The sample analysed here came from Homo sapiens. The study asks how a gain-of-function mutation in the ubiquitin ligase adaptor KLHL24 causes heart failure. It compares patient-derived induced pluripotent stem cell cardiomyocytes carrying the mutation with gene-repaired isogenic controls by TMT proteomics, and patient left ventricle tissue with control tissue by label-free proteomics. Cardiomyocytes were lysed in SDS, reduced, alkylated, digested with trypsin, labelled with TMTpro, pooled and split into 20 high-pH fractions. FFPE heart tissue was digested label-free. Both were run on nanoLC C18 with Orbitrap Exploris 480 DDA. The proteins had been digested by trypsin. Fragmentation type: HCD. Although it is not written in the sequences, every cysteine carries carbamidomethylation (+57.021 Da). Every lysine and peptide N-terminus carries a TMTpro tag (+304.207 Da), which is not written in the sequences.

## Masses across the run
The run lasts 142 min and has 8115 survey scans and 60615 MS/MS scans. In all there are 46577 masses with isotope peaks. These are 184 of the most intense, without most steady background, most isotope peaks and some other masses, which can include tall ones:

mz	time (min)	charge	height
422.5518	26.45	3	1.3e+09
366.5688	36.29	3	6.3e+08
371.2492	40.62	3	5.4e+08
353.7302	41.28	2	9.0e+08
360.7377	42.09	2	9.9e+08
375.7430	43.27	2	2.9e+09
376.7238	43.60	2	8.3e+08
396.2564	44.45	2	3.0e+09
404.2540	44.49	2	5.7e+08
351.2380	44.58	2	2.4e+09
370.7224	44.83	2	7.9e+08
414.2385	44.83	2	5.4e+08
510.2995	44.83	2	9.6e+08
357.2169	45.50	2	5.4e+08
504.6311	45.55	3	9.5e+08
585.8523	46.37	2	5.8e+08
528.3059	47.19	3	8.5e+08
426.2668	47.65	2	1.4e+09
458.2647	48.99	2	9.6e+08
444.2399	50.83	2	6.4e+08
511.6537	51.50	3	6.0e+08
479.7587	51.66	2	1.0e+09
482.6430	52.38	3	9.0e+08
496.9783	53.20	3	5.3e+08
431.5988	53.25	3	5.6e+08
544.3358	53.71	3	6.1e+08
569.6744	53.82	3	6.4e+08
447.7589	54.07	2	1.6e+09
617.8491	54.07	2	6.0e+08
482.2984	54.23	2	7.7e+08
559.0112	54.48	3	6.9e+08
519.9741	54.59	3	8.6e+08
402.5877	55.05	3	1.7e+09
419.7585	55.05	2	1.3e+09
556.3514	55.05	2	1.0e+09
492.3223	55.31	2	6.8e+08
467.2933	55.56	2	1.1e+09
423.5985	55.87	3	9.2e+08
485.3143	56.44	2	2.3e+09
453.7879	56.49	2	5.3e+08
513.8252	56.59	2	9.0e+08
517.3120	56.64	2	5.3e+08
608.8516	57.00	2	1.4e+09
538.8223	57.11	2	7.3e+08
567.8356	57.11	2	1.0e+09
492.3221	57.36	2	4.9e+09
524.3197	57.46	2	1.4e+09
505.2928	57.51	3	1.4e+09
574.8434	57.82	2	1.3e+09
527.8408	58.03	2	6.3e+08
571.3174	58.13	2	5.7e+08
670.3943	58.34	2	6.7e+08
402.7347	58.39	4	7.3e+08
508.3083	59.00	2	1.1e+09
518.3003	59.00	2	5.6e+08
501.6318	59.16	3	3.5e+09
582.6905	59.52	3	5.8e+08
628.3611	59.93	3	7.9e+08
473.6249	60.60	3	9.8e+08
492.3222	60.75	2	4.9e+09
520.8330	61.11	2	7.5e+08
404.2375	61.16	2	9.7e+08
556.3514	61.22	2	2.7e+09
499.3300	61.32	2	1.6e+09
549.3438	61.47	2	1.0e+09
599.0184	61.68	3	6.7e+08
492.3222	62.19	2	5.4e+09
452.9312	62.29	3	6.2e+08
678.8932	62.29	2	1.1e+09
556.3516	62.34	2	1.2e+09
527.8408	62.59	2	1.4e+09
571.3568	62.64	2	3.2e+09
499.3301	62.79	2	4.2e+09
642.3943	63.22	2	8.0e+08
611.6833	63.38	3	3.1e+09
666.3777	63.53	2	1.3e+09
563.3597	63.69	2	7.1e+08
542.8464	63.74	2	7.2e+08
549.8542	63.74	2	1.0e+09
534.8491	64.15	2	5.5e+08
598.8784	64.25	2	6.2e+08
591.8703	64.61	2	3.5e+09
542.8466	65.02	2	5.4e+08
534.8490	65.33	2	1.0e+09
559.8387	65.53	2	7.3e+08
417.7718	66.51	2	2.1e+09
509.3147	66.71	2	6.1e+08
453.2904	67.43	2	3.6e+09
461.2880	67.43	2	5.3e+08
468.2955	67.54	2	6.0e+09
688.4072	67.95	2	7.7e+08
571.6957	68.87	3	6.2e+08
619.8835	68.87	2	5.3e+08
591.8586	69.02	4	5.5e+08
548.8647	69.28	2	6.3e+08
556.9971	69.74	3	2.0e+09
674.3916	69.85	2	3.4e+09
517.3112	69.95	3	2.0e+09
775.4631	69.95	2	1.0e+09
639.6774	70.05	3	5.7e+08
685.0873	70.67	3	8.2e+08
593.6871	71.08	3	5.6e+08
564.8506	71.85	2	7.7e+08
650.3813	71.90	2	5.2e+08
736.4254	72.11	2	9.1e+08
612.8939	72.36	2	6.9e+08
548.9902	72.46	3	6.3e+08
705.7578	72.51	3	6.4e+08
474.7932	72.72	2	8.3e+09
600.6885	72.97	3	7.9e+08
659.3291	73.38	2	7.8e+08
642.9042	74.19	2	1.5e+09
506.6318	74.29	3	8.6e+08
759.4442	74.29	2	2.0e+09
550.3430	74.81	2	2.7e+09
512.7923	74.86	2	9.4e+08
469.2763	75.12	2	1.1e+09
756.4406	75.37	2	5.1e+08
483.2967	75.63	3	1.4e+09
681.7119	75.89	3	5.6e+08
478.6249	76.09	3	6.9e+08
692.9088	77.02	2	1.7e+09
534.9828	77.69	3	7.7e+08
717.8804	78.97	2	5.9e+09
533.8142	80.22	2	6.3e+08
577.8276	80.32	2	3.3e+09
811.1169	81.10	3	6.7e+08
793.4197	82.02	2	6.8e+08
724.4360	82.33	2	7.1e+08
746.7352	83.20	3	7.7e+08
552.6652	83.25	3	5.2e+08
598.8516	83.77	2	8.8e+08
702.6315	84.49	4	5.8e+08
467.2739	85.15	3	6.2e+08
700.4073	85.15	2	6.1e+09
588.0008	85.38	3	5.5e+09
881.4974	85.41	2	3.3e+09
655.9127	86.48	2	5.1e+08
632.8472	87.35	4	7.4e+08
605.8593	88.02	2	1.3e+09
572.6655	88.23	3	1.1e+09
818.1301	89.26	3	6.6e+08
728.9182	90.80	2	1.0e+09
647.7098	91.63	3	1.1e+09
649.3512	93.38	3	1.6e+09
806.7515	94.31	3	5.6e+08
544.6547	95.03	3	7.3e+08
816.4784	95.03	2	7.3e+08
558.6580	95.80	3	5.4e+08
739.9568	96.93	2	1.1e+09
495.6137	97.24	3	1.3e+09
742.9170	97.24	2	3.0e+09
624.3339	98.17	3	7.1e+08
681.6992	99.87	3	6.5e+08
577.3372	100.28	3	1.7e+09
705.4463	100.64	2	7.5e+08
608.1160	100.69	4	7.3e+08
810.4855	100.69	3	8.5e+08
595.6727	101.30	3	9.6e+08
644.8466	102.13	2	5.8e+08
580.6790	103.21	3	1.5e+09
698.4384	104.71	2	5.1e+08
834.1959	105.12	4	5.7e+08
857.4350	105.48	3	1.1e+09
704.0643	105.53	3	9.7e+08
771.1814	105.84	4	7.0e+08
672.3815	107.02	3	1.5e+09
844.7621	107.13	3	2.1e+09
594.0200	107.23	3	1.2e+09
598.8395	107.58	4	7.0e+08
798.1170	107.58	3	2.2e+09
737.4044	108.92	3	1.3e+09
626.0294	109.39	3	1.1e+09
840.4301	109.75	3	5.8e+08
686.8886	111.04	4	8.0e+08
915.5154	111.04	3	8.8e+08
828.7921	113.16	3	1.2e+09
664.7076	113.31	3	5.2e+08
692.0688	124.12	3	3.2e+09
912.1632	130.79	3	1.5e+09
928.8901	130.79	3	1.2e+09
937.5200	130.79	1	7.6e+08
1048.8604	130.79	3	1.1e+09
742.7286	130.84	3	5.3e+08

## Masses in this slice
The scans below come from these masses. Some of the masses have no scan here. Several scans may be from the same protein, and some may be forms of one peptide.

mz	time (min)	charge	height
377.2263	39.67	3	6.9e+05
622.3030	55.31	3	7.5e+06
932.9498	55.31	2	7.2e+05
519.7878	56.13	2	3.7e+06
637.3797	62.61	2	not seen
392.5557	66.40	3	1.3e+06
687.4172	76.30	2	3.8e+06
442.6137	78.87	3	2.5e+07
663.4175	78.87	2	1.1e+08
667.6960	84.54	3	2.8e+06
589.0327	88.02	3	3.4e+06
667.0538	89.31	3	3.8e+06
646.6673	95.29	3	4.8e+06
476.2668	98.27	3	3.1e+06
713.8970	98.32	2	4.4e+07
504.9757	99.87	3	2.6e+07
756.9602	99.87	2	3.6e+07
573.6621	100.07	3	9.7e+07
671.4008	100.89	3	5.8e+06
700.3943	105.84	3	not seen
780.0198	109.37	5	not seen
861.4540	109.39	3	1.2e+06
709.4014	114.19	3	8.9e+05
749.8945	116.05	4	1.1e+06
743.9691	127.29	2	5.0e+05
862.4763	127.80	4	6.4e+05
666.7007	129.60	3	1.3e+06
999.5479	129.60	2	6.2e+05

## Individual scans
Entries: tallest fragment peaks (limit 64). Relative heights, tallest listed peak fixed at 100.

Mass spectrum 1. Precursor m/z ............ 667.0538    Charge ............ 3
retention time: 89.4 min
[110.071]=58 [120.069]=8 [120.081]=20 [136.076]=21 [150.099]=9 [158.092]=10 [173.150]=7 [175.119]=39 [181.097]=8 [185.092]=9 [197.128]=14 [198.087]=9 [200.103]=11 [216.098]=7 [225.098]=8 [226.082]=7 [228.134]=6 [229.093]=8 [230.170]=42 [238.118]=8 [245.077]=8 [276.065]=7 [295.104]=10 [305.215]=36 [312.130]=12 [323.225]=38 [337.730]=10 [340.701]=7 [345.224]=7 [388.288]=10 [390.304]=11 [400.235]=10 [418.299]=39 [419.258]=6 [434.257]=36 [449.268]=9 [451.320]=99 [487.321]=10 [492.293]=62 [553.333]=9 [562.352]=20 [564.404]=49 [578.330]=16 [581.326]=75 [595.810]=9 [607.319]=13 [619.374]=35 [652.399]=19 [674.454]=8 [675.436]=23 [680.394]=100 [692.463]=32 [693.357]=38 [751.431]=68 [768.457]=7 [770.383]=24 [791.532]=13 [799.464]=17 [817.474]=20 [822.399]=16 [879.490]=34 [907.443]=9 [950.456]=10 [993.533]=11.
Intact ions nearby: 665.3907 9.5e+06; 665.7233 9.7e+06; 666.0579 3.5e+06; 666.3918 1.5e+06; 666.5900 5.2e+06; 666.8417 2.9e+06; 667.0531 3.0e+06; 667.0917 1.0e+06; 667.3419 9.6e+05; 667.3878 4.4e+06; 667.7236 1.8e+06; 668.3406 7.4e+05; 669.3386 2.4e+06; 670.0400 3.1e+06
Fragment assignments: y_1 +K 451.320 | y_2 +I 564.404 | y_3 +Q 692.463 | y_4 +V 791.532 | b_1 +E 434.257 | b_2 +F 581.326 | b_3 +V 680.394 | b_4 +A 751.431 | b_5 +Q 879.490 | b_6 +N 993.533 | y_3-H2O 674.454 | y_3-NH3 675.436 | a_2 553.333 | a_3 652.399 | internal NT-H2O 198.087 | internal AQ 200.103 | internal NT 216.098 | internal VQ 228.134 | internal NN 229.093 | imm F 120.081 | intact tag 305.215
Best candidate: EFVAQNNTVQIK
Estimated probability: 99%

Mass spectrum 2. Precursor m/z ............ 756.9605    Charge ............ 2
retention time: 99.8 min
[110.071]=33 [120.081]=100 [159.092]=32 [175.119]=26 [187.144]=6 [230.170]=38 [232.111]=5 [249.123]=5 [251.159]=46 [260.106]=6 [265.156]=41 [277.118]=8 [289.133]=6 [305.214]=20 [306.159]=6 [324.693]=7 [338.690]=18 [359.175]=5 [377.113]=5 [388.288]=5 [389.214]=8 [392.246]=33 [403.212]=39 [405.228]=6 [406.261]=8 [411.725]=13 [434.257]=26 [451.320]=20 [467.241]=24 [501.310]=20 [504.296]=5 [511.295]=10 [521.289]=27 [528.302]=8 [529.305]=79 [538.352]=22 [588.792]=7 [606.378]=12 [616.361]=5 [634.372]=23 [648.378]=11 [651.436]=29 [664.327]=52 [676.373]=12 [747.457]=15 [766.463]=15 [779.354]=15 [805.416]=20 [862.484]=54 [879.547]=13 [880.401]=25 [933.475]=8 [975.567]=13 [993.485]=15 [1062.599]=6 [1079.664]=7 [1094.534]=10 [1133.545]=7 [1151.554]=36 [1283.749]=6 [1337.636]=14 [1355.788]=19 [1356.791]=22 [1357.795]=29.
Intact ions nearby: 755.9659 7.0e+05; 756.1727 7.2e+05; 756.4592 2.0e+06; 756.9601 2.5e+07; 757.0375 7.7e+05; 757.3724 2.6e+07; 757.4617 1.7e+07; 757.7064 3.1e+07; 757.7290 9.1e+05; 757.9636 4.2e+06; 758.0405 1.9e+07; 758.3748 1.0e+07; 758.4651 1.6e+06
Fragment assignments: y_1 +K 451.320 | y_2 +S 538.352 | y_3 +L 651.436 | y_4 +D 766.463 | y_5 +L 879.547 | y_7 +SI 1079.664 | b_1 +E 434.257 | b_2 +S 521.289 | b_3 +I 634.372 | b_4 +L 747.457 | b_5 +D 862.484 | b_6 +L 975.567 | b_7 +S 1062.599 | b_3-H2O 616.361 | a_1 406.261 | a_3 606.378 | intact tag 305.214
Best candidate: ESILDLSK
Estimated probability: 99%
Likely co-fragmented peptide: SHFEQWGTLTDCVVMR [z=3] - y_1 175.119 | y_2 306.159 | y_3 405.228 | y_4 504.296 | b_2 529.305 | y_5 664.327 | b_3 676.373 | y_6 779.354 | b_4 805.416 | y_7 880.401 | b_5 933.475 | y_8 993.485 | y_9 1094.534 | y_10 1151.554 | y_11 1337.636

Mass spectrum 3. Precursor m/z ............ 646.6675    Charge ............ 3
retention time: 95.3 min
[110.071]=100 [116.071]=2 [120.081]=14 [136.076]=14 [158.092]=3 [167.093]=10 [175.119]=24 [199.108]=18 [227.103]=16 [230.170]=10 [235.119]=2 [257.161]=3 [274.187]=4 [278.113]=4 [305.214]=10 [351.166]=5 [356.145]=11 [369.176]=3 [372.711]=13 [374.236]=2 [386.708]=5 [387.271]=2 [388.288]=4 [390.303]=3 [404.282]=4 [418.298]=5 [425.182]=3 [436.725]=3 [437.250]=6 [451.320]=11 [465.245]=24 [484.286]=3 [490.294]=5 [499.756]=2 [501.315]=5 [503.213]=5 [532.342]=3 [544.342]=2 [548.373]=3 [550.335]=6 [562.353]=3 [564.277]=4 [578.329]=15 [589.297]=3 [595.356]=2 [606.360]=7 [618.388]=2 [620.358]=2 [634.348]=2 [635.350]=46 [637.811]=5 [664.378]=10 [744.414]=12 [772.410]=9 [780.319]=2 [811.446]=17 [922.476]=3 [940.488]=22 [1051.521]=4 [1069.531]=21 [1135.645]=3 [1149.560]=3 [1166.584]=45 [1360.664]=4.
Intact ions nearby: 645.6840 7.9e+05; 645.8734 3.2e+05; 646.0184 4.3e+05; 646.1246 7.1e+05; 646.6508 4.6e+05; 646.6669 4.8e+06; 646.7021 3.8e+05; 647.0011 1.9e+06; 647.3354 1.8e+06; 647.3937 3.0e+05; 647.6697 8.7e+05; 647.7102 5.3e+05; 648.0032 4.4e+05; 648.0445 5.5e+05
Fragment assignments: y_1 +R 175.119 | y_2 +V 274.187 | y_3 +L 387.271 | y_4 +N 501.315 | y_5 +Y 664.378 | y_6 +F 811.446 | y_7 +E 940.488 | y_8 +E 1069.531 | y_9 +P 1166.584 | y_11 +GH 1360.664 | b_1 +C 465.245 | b_2 +L 578.329 | b_3 +G 635.350 | b_4 +H 772.410 | b_4²⁺ 386.708 | b_6²⁺ +PE 499.756 | b_7²⁺ +E 564.277 | b_8²⁺ +F 637.811 | y_1-NH3 158.092 | y_2-NH3 257.161 | y_4-NH3 484.286 | y_7-H2O 922.476 | y_8-H2O 1051.521 | y_9-NH3 1149.560 | a_1 437.250 | a_2 550.335 | a_4 744.414 | internal PE-CO 199.108 | internal PE 227.103 | internal HP 235.119 | internal YN 278.113 | internal PEE 356.145 | internal FYN 425.182 | internal PEEF 503.213 | internal PEEFYN 780.319 | imm H 110.071 | imm F 120.081 | imm Y 136.076 | intact tag 305.214
Best candidate: CLGHPEEFYNLVR
Estimated probability: 99%

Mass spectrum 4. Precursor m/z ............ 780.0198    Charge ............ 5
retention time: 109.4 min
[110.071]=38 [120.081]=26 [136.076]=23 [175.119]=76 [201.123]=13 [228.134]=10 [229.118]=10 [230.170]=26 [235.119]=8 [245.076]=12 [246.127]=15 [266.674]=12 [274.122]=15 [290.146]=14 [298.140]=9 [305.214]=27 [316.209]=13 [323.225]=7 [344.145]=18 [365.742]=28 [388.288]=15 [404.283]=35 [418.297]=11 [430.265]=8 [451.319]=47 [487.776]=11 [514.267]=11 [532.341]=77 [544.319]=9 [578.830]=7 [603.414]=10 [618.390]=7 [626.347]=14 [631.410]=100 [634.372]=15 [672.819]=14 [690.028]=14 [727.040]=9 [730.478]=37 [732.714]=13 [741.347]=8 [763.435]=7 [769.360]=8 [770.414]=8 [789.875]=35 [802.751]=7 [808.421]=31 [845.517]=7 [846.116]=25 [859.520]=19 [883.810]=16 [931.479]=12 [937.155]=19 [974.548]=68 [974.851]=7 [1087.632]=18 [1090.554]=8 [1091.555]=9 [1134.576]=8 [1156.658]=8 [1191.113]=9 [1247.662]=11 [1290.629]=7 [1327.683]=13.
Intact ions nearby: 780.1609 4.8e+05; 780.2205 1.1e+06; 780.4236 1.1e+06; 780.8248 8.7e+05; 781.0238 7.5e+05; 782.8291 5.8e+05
Fragment assignments: y_1 +R 175.119 | y_2 +D 290.146 | y_9²⁺ 514.267 | y_12²⁺ +GME 672.819 | y_13²⁺ +H 741.347 | y_14²⁺ +P 789.875 | y_16³⁺ +GK 690.028 | y_17³⁺ +Q 732.714 | y_18³⁺ +I 770.414 | y_19³⁺ +N 808.421 | y_20³⁺ +L 846.116 | y_21³⁺ +L 883.810 | y_22³⁺ +C 937.155 | y_23³⁺ +I 974.851 | b_1 +V 404.283 | b_2 +Q 532.341 | b_3 +V 631.410 | b_4 +V 730.478 | b_5 +E 859.520 | b_6 +D 974.548 | b_7 +I 1087.632 | b_8 +C 1247.662 | y_6-NH3 769.360 | a_3 603.414 | internal VE-CO 201.123 | internal QV 228.134 | internal VE 229.118 | internal PH 235.119 | internal ED 245.076 | internal IC-CO 246.127 | internal IC 274.122 | internal VED 344.145 | internal QGK 618.390 | imm H 110.071 | intact tag 305.214
Best candidate: VQVVEDICLLNIQGKPHGMEGALPNREDR
Estimated probability: 99%

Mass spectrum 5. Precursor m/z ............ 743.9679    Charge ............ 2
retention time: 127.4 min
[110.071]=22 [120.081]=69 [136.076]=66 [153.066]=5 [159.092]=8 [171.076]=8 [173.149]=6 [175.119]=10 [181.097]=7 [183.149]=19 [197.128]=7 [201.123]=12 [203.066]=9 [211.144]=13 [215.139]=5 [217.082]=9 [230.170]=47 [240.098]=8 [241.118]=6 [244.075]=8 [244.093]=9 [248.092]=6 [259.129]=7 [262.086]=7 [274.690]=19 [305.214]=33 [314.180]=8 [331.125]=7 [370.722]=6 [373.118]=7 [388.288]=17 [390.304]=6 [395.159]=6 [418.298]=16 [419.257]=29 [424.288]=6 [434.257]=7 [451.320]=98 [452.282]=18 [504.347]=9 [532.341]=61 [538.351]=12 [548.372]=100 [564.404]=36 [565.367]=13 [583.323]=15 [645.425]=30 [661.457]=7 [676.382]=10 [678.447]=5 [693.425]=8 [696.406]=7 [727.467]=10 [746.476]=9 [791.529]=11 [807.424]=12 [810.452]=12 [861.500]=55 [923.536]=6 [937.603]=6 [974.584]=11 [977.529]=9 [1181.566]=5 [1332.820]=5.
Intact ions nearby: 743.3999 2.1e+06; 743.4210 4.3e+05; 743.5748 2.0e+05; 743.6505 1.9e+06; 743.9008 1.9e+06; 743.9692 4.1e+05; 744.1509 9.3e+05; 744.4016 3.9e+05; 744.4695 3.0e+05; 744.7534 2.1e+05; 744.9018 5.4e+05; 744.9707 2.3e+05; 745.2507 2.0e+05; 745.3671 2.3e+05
Fragment assignments: y_1 +K 451.320 | y_2 +L 564.404 | y_4 +NL 791.529 | b_1 +F 452.282 | b_2 +M 583.323 | b_3 +I 696.406 | b_4 +N 810.452 | b_5 +L 923.536 | a_1 424.288 | imm F 120.081 | intact tag 305.214
Best candidate: FMINLLK
Estimated probability: 98%
Likely co-fragmented peptide: NLITDICTEQCTLSDQLLPK [z=4] - b_2 532.341 | y_2 548.372 | b_3 645.425 | y_3 661.457 | b_4 746.476 | b_5 861.500 | b_6 974.584

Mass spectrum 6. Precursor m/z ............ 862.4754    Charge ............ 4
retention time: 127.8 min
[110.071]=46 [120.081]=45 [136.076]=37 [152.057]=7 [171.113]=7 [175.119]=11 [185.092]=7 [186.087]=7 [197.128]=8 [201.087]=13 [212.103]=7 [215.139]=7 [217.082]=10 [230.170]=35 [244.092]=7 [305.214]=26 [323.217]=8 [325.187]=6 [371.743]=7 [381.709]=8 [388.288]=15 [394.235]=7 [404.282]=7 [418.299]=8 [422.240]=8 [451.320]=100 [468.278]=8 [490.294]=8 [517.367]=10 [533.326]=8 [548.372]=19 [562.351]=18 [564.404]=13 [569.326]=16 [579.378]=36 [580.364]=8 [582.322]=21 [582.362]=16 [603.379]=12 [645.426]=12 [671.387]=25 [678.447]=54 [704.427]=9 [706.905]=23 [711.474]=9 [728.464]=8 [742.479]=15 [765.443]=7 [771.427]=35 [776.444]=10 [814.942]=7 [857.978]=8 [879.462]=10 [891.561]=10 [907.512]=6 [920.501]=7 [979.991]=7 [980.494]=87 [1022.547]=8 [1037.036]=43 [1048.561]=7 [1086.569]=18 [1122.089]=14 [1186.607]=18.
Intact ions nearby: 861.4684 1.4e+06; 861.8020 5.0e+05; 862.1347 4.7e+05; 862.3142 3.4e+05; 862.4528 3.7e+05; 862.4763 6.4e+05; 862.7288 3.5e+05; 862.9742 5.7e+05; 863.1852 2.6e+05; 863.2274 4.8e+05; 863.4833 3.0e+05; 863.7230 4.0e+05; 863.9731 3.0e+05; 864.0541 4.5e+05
Fragment assignments: y_1 +K 451.320 | y_2 +Q 579.378 | y_3 +V 678.447 | y_5 +NV 891.561 | b_1 +Y 468.278 | b_2 +N 582.322 | b_6²⁺ 671.387 | b_7²⁺ +A 706.905 | b_8²⁺ +E 771.427 | b_9²⁺ +S 814.942 | b_10²⁺ +E 879.462 | b_12²⁺ +SD 980.494 | b_13²⁺ +L 1037.036 | b_14²⁺ +V 1086.569 | b_15²⁺ +A 1122.089 | b_16²⁺ +E 1186.607 | y_2-NH3 562.351 | parent-H2O⁴⁺ 857.978 | internal VA 171.113 | internal AN 186.087 | internal AE 201.087 | internal NP 212.103 | internal ES 217.082 | imm Y 136.076 | intact tag 305.214
Best candidate: YNPTEKAESESDLVAEIANVVQK
Estimated probability: 99%
Likely co-fragmented peptide: TYPVQEYFLEDCIQMTHFVPPPK [z=4] - y_2 548.372 | b_2 569.326 | y_3 645.426 | y_4 742.479 | b_4 765.443 | b_6 1022.547

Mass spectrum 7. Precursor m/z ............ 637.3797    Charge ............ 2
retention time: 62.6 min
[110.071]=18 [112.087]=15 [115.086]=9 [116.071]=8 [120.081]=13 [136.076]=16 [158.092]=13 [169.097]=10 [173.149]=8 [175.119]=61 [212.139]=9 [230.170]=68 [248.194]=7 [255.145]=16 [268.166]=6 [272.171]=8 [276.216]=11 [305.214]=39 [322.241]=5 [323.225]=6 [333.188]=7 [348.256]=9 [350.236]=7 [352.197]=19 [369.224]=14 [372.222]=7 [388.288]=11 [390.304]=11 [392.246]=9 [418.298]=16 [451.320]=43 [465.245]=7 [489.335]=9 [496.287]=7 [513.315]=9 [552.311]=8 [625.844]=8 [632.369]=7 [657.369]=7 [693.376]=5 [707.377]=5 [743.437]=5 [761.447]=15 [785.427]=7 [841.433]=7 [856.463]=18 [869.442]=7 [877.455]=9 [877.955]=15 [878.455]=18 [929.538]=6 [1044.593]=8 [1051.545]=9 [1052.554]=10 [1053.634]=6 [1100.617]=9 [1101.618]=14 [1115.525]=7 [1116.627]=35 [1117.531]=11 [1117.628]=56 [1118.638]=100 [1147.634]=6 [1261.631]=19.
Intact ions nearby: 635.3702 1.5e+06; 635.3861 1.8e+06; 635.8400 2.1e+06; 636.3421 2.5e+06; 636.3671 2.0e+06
Fragment assignments: y_1 +R 175.119 | y_5 513.315 | y_7 +GS 657.369 | y_8 +Q 785.427 | y_9 +A 856.463 | b_1 +L 418.298 | b_2 +A 489.335 | b_5 +QGS 761.447 | b_7 +PA 929.538 | y_1-NH3 158.092 | y_5-NH3 496.287 | b_5-H2O 743.437 | a_1 390.304 | imm R-NH3 112.087 | intact tag 305.214
Best candidate: LAQGSPAVAR
Estimated probability: 99%

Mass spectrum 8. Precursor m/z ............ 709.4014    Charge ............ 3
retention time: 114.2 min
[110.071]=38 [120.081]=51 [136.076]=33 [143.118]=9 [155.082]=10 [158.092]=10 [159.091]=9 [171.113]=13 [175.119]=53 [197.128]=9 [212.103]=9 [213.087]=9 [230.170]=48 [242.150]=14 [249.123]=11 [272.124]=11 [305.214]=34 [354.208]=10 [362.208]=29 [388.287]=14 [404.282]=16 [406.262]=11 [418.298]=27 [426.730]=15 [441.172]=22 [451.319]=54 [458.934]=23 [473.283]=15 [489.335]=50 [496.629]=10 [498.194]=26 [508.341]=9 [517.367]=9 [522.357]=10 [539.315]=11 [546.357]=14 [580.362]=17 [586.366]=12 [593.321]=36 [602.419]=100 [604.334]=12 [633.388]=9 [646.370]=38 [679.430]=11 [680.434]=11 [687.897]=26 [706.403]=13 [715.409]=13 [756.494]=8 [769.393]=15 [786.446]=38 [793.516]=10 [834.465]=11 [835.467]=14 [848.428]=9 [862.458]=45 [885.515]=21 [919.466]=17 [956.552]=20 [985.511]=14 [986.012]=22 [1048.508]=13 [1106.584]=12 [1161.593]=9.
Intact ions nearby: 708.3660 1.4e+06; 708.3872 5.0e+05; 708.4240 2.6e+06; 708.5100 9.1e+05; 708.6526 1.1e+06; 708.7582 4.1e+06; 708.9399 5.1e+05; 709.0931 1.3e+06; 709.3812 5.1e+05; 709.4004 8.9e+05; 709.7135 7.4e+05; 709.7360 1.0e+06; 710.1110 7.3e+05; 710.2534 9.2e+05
Fragment assignments: y_1 +R 175.119 | y_5 473.283 | y_6 +I 586.366 | y_7 +E 715.409 | y_8 +A 786.446 | y_9 +V 885.515 | y_10 +A 956.552 | b_1 +L 418.298 | b_2 +A 489.335 | b_3 +L 602.419 | b_5 +PG 756.494 | y_1-NH3 158.092 | internal PGG 212.103 | internal AAV 242.150 | internal PGGGGD 441.172 | intact tag 305.214
Best candidate: LALPGGGGDGAAVAEIGALGR
Estimated probability: 99%
Likely co-fragmented peptide: RFDEILEASDGIMVAR [z=3] - y_6 646.370 | y_8 848.428 | y_9 919.466 | y_10 1048.508 | y_11 1161.593

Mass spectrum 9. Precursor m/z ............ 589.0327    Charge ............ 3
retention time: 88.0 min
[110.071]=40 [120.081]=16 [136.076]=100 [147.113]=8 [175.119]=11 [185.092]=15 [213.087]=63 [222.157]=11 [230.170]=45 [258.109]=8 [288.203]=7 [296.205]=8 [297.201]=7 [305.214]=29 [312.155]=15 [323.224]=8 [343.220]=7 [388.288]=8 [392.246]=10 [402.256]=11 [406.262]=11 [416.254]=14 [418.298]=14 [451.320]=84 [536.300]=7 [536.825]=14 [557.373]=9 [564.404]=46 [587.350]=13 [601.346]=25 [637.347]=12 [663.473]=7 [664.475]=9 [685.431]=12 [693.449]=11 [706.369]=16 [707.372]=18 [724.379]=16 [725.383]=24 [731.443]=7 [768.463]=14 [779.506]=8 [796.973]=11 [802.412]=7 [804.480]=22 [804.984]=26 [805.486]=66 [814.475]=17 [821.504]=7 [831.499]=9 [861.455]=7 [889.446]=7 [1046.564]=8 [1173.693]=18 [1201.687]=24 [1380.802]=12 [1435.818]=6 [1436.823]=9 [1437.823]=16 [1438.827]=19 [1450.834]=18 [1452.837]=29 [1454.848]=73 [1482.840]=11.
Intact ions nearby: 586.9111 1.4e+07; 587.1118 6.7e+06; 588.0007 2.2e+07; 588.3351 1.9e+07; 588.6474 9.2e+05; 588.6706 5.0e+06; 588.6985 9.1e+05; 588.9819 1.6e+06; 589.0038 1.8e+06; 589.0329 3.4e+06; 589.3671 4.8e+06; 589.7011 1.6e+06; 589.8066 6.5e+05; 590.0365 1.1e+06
Fragment assignments: y_1 +K 451.320 | y_2 +L 564.404 | y_3 +E 693.449 | y_4 +Q 821.504 | b_1 +I 418.298 | b_4 +RQE 831.499 | b_4²⁺ 416.254 | b_6²⁺ +IQ 536.825 | b_7 +E 1201.687 | b_7²⁺ 601.346 | y_4-NH3 804.480 | b_2-NH3 557.373 | b_3-NH3 685.431 | b_3-NH3²⁺ 343.220 | b_4-NH3 814.475 | a_7 1173.693 | intact tag 305.214
Best candidate: IRQEIQELK
Estimated probability: 99%
Likely co-fragmented peptide: SSGTSYPDVLK [z=3] - b_3 536.300 | b_4 637.347 | y_3 663.473 | b_5 724.379

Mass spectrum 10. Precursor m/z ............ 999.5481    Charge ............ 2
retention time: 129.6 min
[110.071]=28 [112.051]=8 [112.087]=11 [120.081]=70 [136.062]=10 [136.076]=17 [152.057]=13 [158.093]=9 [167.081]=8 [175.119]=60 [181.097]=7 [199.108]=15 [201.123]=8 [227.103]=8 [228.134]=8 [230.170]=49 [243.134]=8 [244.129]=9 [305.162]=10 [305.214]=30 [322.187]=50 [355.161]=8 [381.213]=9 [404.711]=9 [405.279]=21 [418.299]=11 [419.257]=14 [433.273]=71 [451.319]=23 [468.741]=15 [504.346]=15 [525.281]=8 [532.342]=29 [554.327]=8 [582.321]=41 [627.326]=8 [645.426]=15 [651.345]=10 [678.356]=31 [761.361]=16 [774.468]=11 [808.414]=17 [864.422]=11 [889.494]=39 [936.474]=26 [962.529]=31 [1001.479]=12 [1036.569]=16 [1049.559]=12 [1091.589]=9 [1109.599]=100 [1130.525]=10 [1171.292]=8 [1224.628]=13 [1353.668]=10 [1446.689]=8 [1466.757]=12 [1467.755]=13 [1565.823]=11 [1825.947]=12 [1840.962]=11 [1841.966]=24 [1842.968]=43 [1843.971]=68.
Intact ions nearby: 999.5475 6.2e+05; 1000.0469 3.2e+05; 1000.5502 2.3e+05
Fragment assignments: y_1 +R 175.119 | y_2 +F 322.187 | y_5 +SLE 651.345 | y_8 +PTI 962.529 | y_9 +F 1109.599 | y_10 +D 1224.628 | y_11 +E 1353.668 | y_12 +L 1466.757 | y_13 +V 1565.823 | b_1 +Q 433.273 | b_2 +V 532.342 | b_3 +L 645.426 | b_4 +E 774.468 | b_5 +D 889.494 | b_6 +F 1036.569 | y_1-NH3 158.093 | y_2-NH3 305.162 | y_9-H2O 1091.589 | a_1 405.279 | a_2 504.346 | internal PT-H2O 181.097 | internal PT 199.108 | internal IS 201.123 | internal LE 243.134 | imm R-NH3 112.087 | imm F 120.081 | intact tag 305.214 | y_12 M+1 1467.755
Best candidate: QVLEDFPTISLEFR
Estimated probability: 99%

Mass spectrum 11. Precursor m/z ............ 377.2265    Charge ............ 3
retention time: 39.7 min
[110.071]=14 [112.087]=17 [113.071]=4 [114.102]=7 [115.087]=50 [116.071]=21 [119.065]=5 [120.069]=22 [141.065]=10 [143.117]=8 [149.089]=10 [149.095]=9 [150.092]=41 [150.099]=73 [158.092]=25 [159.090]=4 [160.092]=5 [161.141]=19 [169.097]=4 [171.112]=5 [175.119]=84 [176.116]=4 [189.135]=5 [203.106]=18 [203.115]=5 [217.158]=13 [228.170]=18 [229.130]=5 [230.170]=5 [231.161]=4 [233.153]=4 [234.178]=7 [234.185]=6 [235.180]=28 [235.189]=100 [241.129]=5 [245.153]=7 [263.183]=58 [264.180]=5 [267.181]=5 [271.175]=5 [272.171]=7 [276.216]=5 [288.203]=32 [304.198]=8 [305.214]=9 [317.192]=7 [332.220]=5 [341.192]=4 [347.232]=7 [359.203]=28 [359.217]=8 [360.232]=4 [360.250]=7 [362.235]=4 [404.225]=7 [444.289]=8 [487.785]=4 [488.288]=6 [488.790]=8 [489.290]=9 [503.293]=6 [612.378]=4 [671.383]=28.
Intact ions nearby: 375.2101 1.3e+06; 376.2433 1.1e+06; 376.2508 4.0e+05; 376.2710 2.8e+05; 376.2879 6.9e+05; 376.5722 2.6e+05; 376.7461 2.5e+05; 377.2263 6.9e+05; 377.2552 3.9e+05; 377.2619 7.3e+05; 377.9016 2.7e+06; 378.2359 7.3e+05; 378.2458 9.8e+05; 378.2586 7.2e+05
Fragment assignments: y_1 +R 175.119 | y_5 503.293 | y_7 +PA 671.383 | b_1 +G 362.235 | y_1-NH3 158.092 | imm R-NH3 112.087 | intact tag 305.214
Best candidate: GPPALGASR
Estimated probability: 25%
Close rivals: GPGVRPSR - 5%
More than one peptide fits the precursor and some of the fragments.

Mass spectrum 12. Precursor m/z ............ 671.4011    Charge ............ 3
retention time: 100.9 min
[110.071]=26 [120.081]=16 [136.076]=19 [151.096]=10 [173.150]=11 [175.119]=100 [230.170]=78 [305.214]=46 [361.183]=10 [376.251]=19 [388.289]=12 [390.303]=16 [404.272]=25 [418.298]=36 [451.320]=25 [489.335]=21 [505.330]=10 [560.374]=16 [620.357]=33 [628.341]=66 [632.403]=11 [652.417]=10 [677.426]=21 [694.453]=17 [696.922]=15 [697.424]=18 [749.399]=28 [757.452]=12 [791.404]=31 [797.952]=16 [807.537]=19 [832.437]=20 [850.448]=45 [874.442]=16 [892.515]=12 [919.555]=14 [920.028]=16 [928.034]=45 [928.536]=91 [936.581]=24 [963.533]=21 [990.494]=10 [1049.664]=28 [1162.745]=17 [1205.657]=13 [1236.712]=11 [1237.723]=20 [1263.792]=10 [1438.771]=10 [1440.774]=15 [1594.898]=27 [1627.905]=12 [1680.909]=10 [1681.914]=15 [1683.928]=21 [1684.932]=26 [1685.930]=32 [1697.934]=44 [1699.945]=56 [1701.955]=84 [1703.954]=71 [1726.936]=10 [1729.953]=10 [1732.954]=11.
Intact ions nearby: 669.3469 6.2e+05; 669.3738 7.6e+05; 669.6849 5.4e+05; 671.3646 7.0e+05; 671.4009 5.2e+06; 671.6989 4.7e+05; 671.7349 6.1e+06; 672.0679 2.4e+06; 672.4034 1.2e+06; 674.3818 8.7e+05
Fragment assignments: y_1 +R 175.119 | y_3 +SK 694.453 | y_4 +I 807.537 | y_4²⁺ 404.272 | y_5 +E 936.581 | y_6 +L 1049.664 | y_7 +L 1162.745 | y_8 +T 1263.792 | y_8²⁺ 632.403 | y_9²⁺ +E 696.922 | y_11 +SD 1594.898 | y_11²⁺ 797.952 | b_1 +L 418.298 | b_2 +S 505.330 | b_3 +D 620.357 | b_4 +E 749.399 | b_5 +T 850.448 | b_6 +L 963.533 | b_8 +LE 1205.657 | y_3-NH3 677.426 | b_5-H2O 832.437 | a_1 390.303 | intact tag 305.214 | y_9²⁺ M+1 697.424
Best candidate: LSDETLLEISKR
Estimated probability: 99%

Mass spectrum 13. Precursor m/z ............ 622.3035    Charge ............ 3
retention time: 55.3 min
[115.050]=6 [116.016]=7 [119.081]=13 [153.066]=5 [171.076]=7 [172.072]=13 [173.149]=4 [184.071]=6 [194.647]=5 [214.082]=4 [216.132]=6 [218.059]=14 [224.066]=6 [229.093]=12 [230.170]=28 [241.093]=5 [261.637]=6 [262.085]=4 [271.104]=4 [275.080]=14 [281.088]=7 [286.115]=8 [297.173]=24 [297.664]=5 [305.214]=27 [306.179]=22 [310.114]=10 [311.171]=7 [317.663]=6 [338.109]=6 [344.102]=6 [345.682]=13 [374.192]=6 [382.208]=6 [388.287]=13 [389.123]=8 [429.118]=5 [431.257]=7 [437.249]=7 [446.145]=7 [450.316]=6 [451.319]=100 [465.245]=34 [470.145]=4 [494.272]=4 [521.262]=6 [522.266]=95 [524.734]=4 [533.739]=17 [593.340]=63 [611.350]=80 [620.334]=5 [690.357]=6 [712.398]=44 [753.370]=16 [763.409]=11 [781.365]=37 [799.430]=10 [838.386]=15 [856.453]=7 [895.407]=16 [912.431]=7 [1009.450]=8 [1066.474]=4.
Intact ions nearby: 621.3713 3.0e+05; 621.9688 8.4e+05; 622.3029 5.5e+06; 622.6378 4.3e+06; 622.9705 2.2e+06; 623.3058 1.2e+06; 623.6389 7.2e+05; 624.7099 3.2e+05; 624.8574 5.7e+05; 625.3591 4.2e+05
Fragment assignments: y_1 +K 451.319 | y_2 +C 611.350 | y_2²⁺ 306.179 | y_3 +T 712.398 | y_4 +S 799.430 | y_5 +G 856.453 | b_1 +C 465.245 | b_2 +G 522.266 | b_4 +VC 781.365 | b_5 +G 838.386 | b_6 +G 895.407 | b_7 +N 1009.450 | b_8 +G 1066.474 | y_2-NH3²⁺ 297.664 | a_1 437.249 | a_2 494.272 | a_3 593.340 | a_4 753.370 | internal GG 115.050 | internal GN 172.072 | internal CG 218.059 | internal GGN 229.093 | internal TC 262.085 | internal CGG 275.080 | internal GGNG 286.115 | internal CGGN 389.123 | intact tag 305.214
Best candidate: CGVCGGNGSTCK
Estimated probability: 99%

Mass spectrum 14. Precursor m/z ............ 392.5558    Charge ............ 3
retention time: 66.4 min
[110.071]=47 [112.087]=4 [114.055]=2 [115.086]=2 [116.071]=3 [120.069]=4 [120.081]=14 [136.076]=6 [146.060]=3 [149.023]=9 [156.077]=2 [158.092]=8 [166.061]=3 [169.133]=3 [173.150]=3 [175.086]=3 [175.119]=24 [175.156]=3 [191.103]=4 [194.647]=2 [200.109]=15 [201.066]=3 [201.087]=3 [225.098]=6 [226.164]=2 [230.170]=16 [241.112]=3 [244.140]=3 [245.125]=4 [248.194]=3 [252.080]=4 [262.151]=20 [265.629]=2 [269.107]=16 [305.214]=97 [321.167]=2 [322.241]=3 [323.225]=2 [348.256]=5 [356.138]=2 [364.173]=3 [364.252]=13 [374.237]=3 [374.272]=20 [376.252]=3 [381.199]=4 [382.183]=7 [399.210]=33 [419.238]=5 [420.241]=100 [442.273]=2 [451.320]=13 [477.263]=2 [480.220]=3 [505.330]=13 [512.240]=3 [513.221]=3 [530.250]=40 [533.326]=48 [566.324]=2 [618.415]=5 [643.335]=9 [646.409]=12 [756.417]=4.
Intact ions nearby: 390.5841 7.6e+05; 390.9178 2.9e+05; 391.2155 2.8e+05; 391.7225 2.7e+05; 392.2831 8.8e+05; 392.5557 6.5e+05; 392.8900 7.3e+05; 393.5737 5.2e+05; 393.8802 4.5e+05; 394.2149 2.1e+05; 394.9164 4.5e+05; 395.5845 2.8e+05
Fragment assignments: y_1 +R 175.119 | y_2 +S 262.151 | y_3 +H 399.210 | y_3²⁺ 200.109 | y_4 +M 530.250 | y_4²⁺ 265.629 | y_5 +L 643.335 | y_6 +L 756.417 | b_1 +D 420.241 | b_2 +L 533.326 | b_3 +L 646.409 | y_1-NH3 158.092 | y_2-H2O 244.140 | y_2-NH3 245.125 | y_3-H2O 381.199 | y_3-NH3 382.183 | y_3-H2O²⁺ 191.103 | y_4-H2O 512.240 | y_4-NH3 513.221 | a_2 505.330 | a_3 618.415 | internal HS 225.098 | internal MH-CO 241.112 | internal MH 269.107 | internal MHS 356.138 | imm H 110.071 | imm R-NH3 112.087 | intact tag 305.214
Best candidate: DLLMHSR
Estimated probability: 99%

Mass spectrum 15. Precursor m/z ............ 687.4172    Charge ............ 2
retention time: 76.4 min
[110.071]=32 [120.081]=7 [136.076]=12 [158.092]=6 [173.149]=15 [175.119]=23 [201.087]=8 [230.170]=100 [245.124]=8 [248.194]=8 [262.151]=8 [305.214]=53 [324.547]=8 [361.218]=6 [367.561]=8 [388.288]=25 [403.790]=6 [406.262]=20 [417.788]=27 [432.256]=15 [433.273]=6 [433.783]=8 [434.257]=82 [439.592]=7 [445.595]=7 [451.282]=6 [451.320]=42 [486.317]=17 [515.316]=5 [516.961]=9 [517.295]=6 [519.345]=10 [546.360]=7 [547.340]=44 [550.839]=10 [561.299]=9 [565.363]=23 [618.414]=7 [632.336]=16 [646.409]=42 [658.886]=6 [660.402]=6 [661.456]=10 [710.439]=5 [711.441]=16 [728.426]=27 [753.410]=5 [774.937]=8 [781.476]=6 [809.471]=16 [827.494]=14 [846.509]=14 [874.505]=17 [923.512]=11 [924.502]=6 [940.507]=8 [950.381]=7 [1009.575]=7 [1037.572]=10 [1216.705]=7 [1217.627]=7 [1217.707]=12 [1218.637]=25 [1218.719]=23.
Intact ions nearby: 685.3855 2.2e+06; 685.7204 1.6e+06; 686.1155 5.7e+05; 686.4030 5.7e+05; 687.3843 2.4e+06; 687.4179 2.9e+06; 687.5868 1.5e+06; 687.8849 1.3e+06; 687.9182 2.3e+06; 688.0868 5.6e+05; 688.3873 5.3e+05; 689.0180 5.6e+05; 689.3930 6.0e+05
Fragment assignments: y_1 +K 451.320 | y_5 827.494 | b_1 +E 434.257 | b_2 +L 547.340 | b_6 923.512 | a_1 406.262 | a_2 519.345 | imm Y 136.076 | intact tag 305.214
Best candidate: ELAAYAK
Estimated probability: 70%

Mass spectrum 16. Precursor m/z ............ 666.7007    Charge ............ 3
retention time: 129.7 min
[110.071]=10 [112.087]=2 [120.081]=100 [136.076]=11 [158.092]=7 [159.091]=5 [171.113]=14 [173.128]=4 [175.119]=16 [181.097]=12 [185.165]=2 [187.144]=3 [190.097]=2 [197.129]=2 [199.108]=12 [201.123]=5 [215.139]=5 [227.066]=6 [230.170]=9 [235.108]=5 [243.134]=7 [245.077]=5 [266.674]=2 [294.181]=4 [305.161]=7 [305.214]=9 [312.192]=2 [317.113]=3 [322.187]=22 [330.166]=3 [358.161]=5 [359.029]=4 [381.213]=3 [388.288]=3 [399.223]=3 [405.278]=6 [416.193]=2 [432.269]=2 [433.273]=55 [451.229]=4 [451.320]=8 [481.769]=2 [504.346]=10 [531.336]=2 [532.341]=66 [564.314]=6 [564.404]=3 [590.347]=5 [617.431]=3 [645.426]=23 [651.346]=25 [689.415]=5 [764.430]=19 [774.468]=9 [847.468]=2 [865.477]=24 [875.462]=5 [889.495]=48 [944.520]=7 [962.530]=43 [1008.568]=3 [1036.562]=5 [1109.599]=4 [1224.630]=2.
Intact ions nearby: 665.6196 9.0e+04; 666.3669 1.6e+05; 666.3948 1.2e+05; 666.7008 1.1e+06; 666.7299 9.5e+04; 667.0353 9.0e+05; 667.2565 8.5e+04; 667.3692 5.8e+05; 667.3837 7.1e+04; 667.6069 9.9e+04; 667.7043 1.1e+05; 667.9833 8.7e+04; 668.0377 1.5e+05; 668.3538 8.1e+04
The same neutral mass as scan 10, in a different charge state and at about the same time. The peaks in common include that scan's b_5, b_6, y_1, y_2, y_5, y_8, y_9 and y_10.
Fragment assignments: y_1 +R 175.119 | y_2 +F 322.187 | y_3 +E 451.229 | y_4 +L 564.314 | y_5 +S 651.346 | y_6 +I 764.430 | y_7 +T 865.477 | y_8 +P 962.530 | y_8²⁺ 481.769 | y_9 +F 1109.599 | y_10 +D 1224.630 | b_1 +Q 433.273 | b_2 +V 532.341 | b_3 +L 645.426 | b_4 +E 774.468 | b_5 +D 889.495 | b_6 +F 1036.562 | y_1-NH3 158.092 | y_2-NH3 305.161 | y_7-H2O 847.468 | y_8-H2O 944.520 | a_1 405.278 | a_2 504.346 | a_3 617.431 | a_6 1008.568 | internal PT-CO 171.113 | internal IS-CO 173.128 | internal PT-H2O 181.097 | internal TI-CO 187.144 | internal TI-H2O 197.129 | internal PT 199.108 | internal IS 201.123 | internal TI 215.139 | internal ED-H2O 227.066 | internal LE 243.134 | internal ED 245.077 | internal PTI-H2O 294.181 | internal PTI 312.192 | internal SLE 330.166 | internal LED 358.161 | internal PTIS 399.223 | imm R-NH3 112.087 | imm F 120.081 | intact tag 305.214
Best candidate: QVLEDFPTISLEFR
Estimated probability: 99%

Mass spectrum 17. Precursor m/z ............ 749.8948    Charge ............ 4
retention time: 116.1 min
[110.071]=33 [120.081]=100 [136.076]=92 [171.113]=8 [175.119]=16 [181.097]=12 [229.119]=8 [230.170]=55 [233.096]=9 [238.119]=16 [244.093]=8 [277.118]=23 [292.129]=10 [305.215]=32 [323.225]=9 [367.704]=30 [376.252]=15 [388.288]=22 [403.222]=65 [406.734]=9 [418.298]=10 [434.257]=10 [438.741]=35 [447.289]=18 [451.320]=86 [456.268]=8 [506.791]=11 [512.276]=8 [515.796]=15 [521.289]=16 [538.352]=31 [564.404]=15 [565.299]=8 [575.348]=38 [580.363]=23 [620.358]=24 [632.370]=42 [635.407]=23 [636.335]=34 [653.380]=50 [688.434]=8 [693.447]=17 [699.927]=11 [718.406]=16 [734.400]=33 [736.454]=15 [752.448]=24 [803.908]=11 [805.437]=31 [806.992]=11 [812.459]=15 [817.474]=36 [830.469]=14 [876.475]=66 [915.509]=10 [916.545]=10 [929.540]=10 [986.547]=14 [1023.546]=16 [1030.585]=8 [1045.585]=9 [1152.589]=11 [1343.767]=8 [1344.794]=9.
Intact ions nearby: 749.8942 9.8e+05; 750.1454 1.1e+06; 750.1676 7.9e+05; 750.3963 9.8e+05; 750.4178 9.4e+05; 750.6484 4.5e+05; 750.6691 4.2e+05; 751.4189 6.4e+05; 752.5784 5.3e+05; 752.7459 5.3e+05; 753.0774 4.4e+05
Fragment assignments: y_1 +K 451.320 | y_2 +S 538.352 | y_3 +D 653.380 | y_4 +V 752.448 | y_5 +Y 915.509 | y_6 +A 986.547 | b_1 +A 376.252 | b_2 +A 447.289 | b_3 +Q 575.348 | b_4 +G 632.370 | b_6 +PT 830.469 | b_7 +V 929.540 | b_8 +T 1030.585 | b_6-H2O 812.459 | imm Y 136.076 | intact tag 305.215
Best candidate: AAQGPTVTMTTNELYQAYVDSK
Estimated probability: 99%

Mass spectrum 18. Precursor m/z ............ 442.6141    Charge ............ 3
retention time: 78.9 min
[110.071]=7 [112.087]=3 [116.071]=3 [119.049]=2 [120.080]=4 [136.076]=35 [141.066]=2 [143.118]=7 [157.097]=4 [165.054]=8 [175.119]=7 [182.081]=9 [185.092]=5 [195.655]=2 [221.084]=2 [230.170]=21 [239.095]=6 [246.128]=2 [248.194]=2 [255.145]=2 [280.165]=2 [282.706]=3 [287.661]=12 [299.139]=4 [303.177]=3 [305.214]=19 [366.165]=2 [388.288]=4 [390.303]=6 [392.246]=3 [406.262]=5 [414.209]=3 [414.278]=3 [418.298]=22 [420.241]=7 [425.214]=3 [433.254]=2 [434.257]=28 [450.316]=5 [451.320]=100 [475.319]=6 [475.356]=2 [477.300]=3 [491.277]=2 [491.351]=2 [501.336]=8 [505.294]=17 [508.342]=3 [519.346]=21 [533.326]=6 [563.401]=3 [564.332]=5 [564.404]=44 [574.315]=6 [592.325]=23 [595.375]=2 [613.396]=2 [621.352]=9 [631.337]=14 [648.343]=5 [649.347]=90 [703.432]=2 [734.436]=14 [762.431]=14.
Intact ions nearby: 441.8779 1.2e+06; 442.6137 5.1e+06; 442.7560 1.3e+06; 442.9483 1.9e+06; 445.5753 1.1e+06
Fragment assignments: y_1 +K 451.320 | y_2 +L 564.404 | y_2²⁺ 282.706 | b_1 +E 434.257 | b_2 +A 505.294 | b_3 +S 592.325 | b_4 +G 649.347 | b_5 +I 762.431 | b_3-H2O 574.315 | b_4-H2O 631.337 | a_1 406.262 | a_2 477.300 | a_3 564.332 | a_4 621.352 | a_5 734.436 | intact tag 305.214
Best candidate: EASGILK
Estimated probability: 98%

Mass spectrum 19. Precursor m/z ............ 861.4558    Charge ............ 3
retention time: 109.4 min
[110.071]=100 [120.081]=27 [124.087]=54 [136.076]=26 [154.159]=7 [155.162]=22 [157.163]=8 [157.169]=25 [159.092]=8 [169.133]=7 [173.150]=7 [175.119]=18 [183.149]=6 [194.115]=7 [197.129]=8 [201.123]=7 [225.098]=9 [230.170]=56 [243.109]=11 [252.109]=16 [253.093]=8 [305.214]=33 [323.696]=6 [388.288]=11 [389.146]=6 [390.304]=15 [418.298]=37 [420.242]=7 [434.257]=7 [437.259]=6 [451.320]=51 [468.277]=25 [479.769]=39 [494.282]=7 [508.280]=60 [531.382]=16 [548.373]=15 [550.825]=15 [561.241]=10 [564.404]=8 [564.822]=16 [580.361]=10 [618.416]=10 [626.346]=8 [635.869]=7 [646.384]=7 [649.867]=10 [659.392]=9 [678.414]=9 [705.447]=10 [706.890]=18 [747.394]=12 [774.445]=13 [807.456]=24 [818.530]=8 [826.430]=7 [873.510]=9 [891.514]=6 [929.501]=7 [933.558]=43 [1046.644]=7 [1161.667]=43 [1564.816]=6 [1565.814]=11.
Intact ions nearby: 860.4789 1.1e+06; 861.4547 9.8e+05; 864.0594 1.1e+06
Fragment assignments: y_1 +K 451.320 | b_3 +QNV 646.384 | b_4 +Q 774.445 | b_5 +V 873.510 | imm F 120.081 | intact tag 305.214
Best candidate: QNVQVFEFQLTSEEM(+15.99)K selected as M+1
Estimated probability: 35%

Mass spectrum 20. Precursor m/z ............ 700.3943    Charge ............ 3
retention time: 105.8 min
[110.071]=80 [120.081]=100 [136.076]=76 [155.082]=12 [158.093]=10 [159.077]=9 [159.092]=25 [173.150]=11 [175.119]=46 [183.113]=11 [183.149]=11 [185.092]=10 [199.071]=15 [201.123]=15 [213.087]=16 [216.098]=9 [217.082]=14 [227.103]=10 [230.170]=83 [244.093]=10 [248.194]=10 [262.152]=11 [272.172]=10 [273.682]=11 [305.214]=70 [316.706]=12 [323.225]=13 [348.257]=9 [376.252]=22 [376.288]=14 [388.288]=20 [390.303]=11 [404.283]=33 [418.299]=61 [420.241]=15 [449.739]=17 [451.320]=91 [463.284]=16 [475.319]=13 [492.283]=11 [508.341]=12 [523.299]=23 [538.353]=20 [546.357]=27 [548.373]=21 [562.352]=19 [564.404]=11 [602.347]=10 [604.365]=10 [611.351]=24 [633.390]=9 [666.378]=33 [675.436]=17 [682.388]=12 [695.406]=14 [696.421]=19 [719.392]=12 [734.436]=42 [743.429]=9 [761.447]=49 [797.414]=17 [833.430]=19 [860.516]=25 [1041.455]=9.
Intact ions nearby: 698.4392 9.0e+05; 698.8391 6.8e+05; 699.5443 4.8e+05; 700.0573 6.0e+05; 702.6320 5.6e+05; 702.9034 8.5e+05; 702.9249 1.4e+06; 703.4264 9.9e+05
Fragment assignments: y_1 +K 451.320 | y_2 +C 611.351 | y_3 +A 682.388 | y_4 +D 797.414 | b_1 +L 418.299 | b_2 +Q 546.357 | b_3 +S 633.390 | b_4 +Q 761.447 | b_5 +V 860.516 | a_1 390.303 | intact tag 305.214
Best candidate: LQSQVISELDACK
Estimated probability: 99%

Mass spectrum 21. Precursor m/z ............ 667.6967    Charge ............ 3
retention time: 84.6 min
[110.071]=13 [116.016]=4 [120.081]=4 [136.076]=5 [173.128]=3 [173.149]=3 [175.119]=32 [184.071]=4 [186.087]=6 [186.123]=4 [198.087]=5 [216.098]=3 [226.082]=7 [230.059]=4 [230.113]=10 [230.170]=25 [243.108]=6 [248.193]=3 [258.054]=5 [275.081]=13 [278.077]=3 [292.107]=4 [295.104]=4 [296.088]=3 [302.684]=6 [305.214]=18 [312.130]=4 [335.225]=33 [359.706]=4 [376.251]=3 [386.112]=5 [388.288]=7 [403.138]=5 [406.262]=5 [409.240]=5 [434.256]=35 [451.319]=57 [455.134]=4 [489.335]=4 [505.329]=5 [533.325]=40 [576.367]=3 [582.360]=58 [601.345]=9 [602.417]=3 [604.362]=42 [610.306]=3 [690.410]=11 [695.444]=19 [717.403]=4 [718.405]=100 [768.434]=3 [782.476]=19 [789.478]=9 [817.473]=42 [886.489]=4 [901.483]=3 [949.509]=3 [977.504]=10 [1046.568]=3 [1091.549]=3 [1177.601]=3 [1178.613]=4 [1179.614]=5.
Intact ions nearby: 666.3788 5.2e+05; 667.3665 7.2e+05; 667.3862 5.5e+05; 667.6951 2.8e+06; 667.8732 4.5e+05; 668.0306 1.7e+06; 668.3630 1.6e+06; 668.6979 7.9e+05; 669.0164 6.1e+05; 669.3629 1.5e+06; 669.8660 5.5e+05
Fragment assignments: y_1 +K 451.319 | y_2 +M 582.360 | y_3 +L 695.444 | y_4 +S 782.476 | b_1 +E 434.256 | b_2 +V 533.325 | b_3 +A 604.362 | b_4 +N 718.405 | b_5 +V 817.473 | b_6 +C 977.504 | b_7 +N 1091.549 | a_1 406.262 | a_2 505.329 | a_3 576.367 | a_4 690.410 | a_5 789.478 | a_6 949.509 | internal AN 186.087 | internal QS-H2O 198.087 | internal QS 216.098 | internal NQ 243.108 | internal CN 275.081 | internal CNQ 403.138 | intact tag 305.214
Best candidate: EVANVCNQSLMK
Estimated probability: 99%

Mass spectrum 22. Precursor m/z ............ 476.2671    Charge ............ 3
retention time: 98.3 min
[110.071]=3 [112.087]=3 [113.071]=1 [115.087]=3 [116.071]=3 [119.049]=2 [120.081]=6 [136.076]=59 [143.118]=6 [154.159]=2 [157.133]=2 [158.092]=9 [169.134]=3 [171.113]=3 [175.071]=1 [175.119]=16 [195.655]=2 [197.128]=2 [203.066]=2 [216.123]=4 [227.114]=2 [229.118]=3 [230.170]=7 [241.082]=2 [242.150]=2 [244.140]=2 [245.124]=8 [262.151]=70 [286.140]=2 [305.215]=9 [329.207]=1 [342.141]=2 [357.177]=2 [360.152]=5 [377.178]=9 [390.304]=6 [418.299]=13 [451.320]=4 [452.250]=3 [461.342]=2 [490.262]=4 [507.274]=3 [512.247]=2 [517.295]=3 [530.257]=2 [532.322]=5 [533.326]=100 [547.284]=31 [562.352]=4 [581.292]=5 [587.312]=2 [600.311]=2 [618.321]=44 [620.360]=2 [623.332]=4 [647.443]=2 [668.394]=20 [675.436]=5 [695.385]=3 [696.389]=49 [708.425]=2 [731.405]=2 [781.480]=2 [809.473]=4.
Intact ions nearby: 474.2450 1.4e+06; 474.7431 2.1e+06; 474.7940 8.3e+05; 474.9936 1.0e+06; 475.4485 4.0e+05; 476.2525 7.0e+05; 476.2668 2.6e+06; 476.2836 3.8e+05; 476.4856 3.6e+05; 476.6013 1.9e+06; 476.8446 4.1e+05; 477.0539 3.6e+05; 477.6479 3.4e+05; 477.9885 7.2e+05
Fragment assignments: y_1 +R 175.119 | y_2 +S 262.151 | y_3 +D 377.178 | y_4 +L 490.262 | y_5 +G 547.284 | y_6 +A 618.321 | y_7 +I 731.405 | b_1 +I 418.299 | b_2 +D 533.326 | b_3 +Y 696.389 | b_4 +I 809.473 | y_1-NH3 158.092 | y_2-H2O 244.140 | y_2-NH3 245.124 | y_3-NH3 360.152 | y_5-NH3 530.257 | y_6-H2O 600.311 | a_1 390.304 | a_3 668.394 | a_4 781.480 | internal GL-CO 143.118 | internal GL 171.113 | internal DS-CO 175.071 | internal DS 203.066 | internal LD 229.118 | internal IAG 242.150 | internal GLD 286.140 | internal AGLD 357.177 | imm R-NH3 112.087 | imm Y 136.076 | intact tag 305.215
Best candidate: IDYIAGLDSR
Estimated probability: 99%

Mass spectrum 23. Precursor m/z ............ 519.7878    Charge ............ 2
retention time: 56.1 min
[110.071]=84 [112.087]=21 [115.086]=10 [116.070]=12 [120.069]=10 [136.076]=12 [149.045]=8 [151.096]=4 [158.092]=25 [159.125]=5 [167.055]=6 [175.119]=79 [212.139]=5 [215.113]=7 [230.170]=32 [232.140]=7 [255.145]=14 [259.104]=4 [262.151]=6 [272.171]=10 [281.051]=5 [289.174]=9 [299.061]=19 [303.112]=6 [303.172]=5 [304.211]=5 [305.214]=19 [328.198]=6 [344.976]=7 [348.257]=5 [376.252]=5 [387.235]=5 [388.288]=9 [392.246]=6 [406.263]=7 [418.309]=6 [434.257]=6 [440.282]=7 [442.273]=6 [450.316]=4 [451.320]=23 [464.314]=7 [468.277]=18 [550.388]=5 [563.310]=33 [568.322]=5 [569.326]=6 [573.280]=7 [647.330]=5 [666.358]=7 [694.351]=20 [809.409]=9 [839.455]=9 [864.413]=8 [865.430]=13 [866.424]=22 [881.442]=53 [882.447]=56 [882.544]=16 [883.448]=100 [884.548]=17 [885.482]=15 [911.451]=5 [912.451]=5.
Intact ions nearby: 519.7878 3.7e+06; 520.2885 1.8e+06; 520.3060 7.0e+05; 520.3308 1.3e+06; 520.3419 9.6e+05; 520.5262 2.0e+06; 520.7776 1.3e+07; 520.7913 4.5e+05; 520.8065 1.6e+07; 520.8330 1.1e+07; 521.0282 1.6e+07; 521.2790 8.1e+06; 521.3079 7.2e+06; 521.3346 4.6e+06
Fragment assignments: y_1 +R 175.119 | y_2 +G 232.140 | y_6 647.330 | b_1 +S 392.246 | b_3 +GN 563.310 | b_4 +M 694.351 | y_1-NH3 158.092 | y_2-NH3 215.113 | y_3-NH3 328.198 | y_5-NH3 573.280 | a_4 666.358 | internal GNM 303.112 | imm R-NH3 112.087 | intact tag 305.214
Best candidate: SGNMLGR
Estimated probability: 98%

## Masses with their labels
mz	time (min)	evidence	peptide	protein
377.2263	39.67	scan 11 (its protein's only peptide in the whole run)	GPPALGASR (only a guess)	KREMEN2, if the peptide is right (rests on one peptide)
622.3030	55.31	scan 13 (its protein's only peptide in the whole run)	CGVCGGNGSTCK	ADAMTS1 (rests on one peptide)
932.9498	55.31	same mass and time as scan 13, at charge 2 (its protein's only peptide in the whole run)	CGVCGGNGSTCK	ADAMTS1 (rests on one peptide)
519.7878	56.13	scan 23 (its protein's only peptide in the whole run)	SGNMLGR	WDFY1 (rests on one peptide)
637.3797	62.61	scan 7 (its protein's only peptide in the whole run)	LAQGSPAVAR	SH3PXD2A (rests on one peptide)
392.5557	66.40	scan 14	DLLMHSR	VPS11
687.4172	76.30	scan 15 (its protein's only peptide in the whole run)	ELAAYAK (uncertain)	ABCB4, if the peptide is right (rests on one peptide)
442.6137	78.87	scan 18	EASGILK	LSM7 (or a close relative)
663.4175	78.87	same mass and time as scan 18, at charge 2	EASGILK	LSM7 (or a close relative)
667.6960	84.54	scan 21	EVANVCNQSLMK	VAC14
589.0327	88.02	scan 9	IRQEIQELK	VPS11
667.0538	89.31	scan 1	EFVAQNNTVQIK	VAC14
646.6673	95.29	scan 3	CLGHPEEFYNLVR	FDFT1
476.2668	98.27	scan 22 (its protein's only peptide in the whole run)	IDYIAGLDSR	APRT (rests on one peptide)
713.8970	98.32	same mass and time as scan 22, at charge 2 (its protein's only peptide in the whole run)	IDYIAGLDSR	APRT (rests on one peptide)
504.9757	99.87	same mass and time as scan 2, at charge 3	ESILDLSK	LSM7
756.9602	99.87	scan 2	ESILDLSK	LSM7
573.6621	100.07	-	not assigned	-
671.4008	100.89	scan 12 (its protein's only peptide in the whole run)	LSDETLLEISKR	HK2 (rests on one peptide)
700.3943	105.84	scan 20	LQSQVISELDACK	EMILIN2
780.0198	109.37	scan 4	VQVVEDICLLNIQGKPHGMEGALPNREDR	EMILIN2
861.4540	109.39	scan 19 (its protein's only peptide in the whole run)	QNVQVFEFQLTSEEM(+15.99)K selected as M+1 (only a guess)	AKR1C1 (or a close relative), if the peptide is right (rests on one peptide)
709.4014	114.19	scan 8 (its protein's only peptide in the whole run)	LALPGGGGDGAAVAEIGALGR	ZBTB4 (rests on one peptide)
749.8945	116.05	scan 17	AAQGPTVTMTTNELYQAYVDSK	EMILIN2
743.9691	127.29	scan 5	FMINLLK	VAC14
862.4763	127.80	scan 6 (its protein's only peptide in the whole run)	YNPTEKAESESDLVAEIANVVQK	PAM (rests on one peptide)
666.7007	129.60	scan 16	QVLEDFPTISLEFR	FDFT1
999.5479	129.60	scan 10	QVLEDFPTISLEFR	FDFT1

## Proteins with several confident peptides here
- Scans 1, 5 and 21: 3 peptides of Protein VAC14 homolog (VAC14, Q08AM6). These scans cover residues 39-50, 319-330 and 530-536 of its 782 residues.
- Scans 2 and 18: 2 peptides of U6 snRNA-associated Sm-like protein LSm7 (LSM7, Q9UK45). These scans cover residues 10-17 and 32-38 of its 103 residues. 1 of the peptides could also come from a close relative.
- Scans 3, 10 and 16: 2 peptides of Squalene synthase (FDFT1, P37268). These scans cover residues 6-18 and 120-133 of its 417 residues.
- Scans 4, 17 and 20: 3 peptides of EMILIN-2 (EMILIN2, Q9BXX0). These scans cover residues 300-321, 546-574 and 677-689 of its 1053 residues.
- Scans 9 and 14: 2 peptides of Vacuolar protein sorting-associated protein 11 homolog (VPS11, Q9H270). These scans cover residues 803-811 and 932-938 of its 941 residues.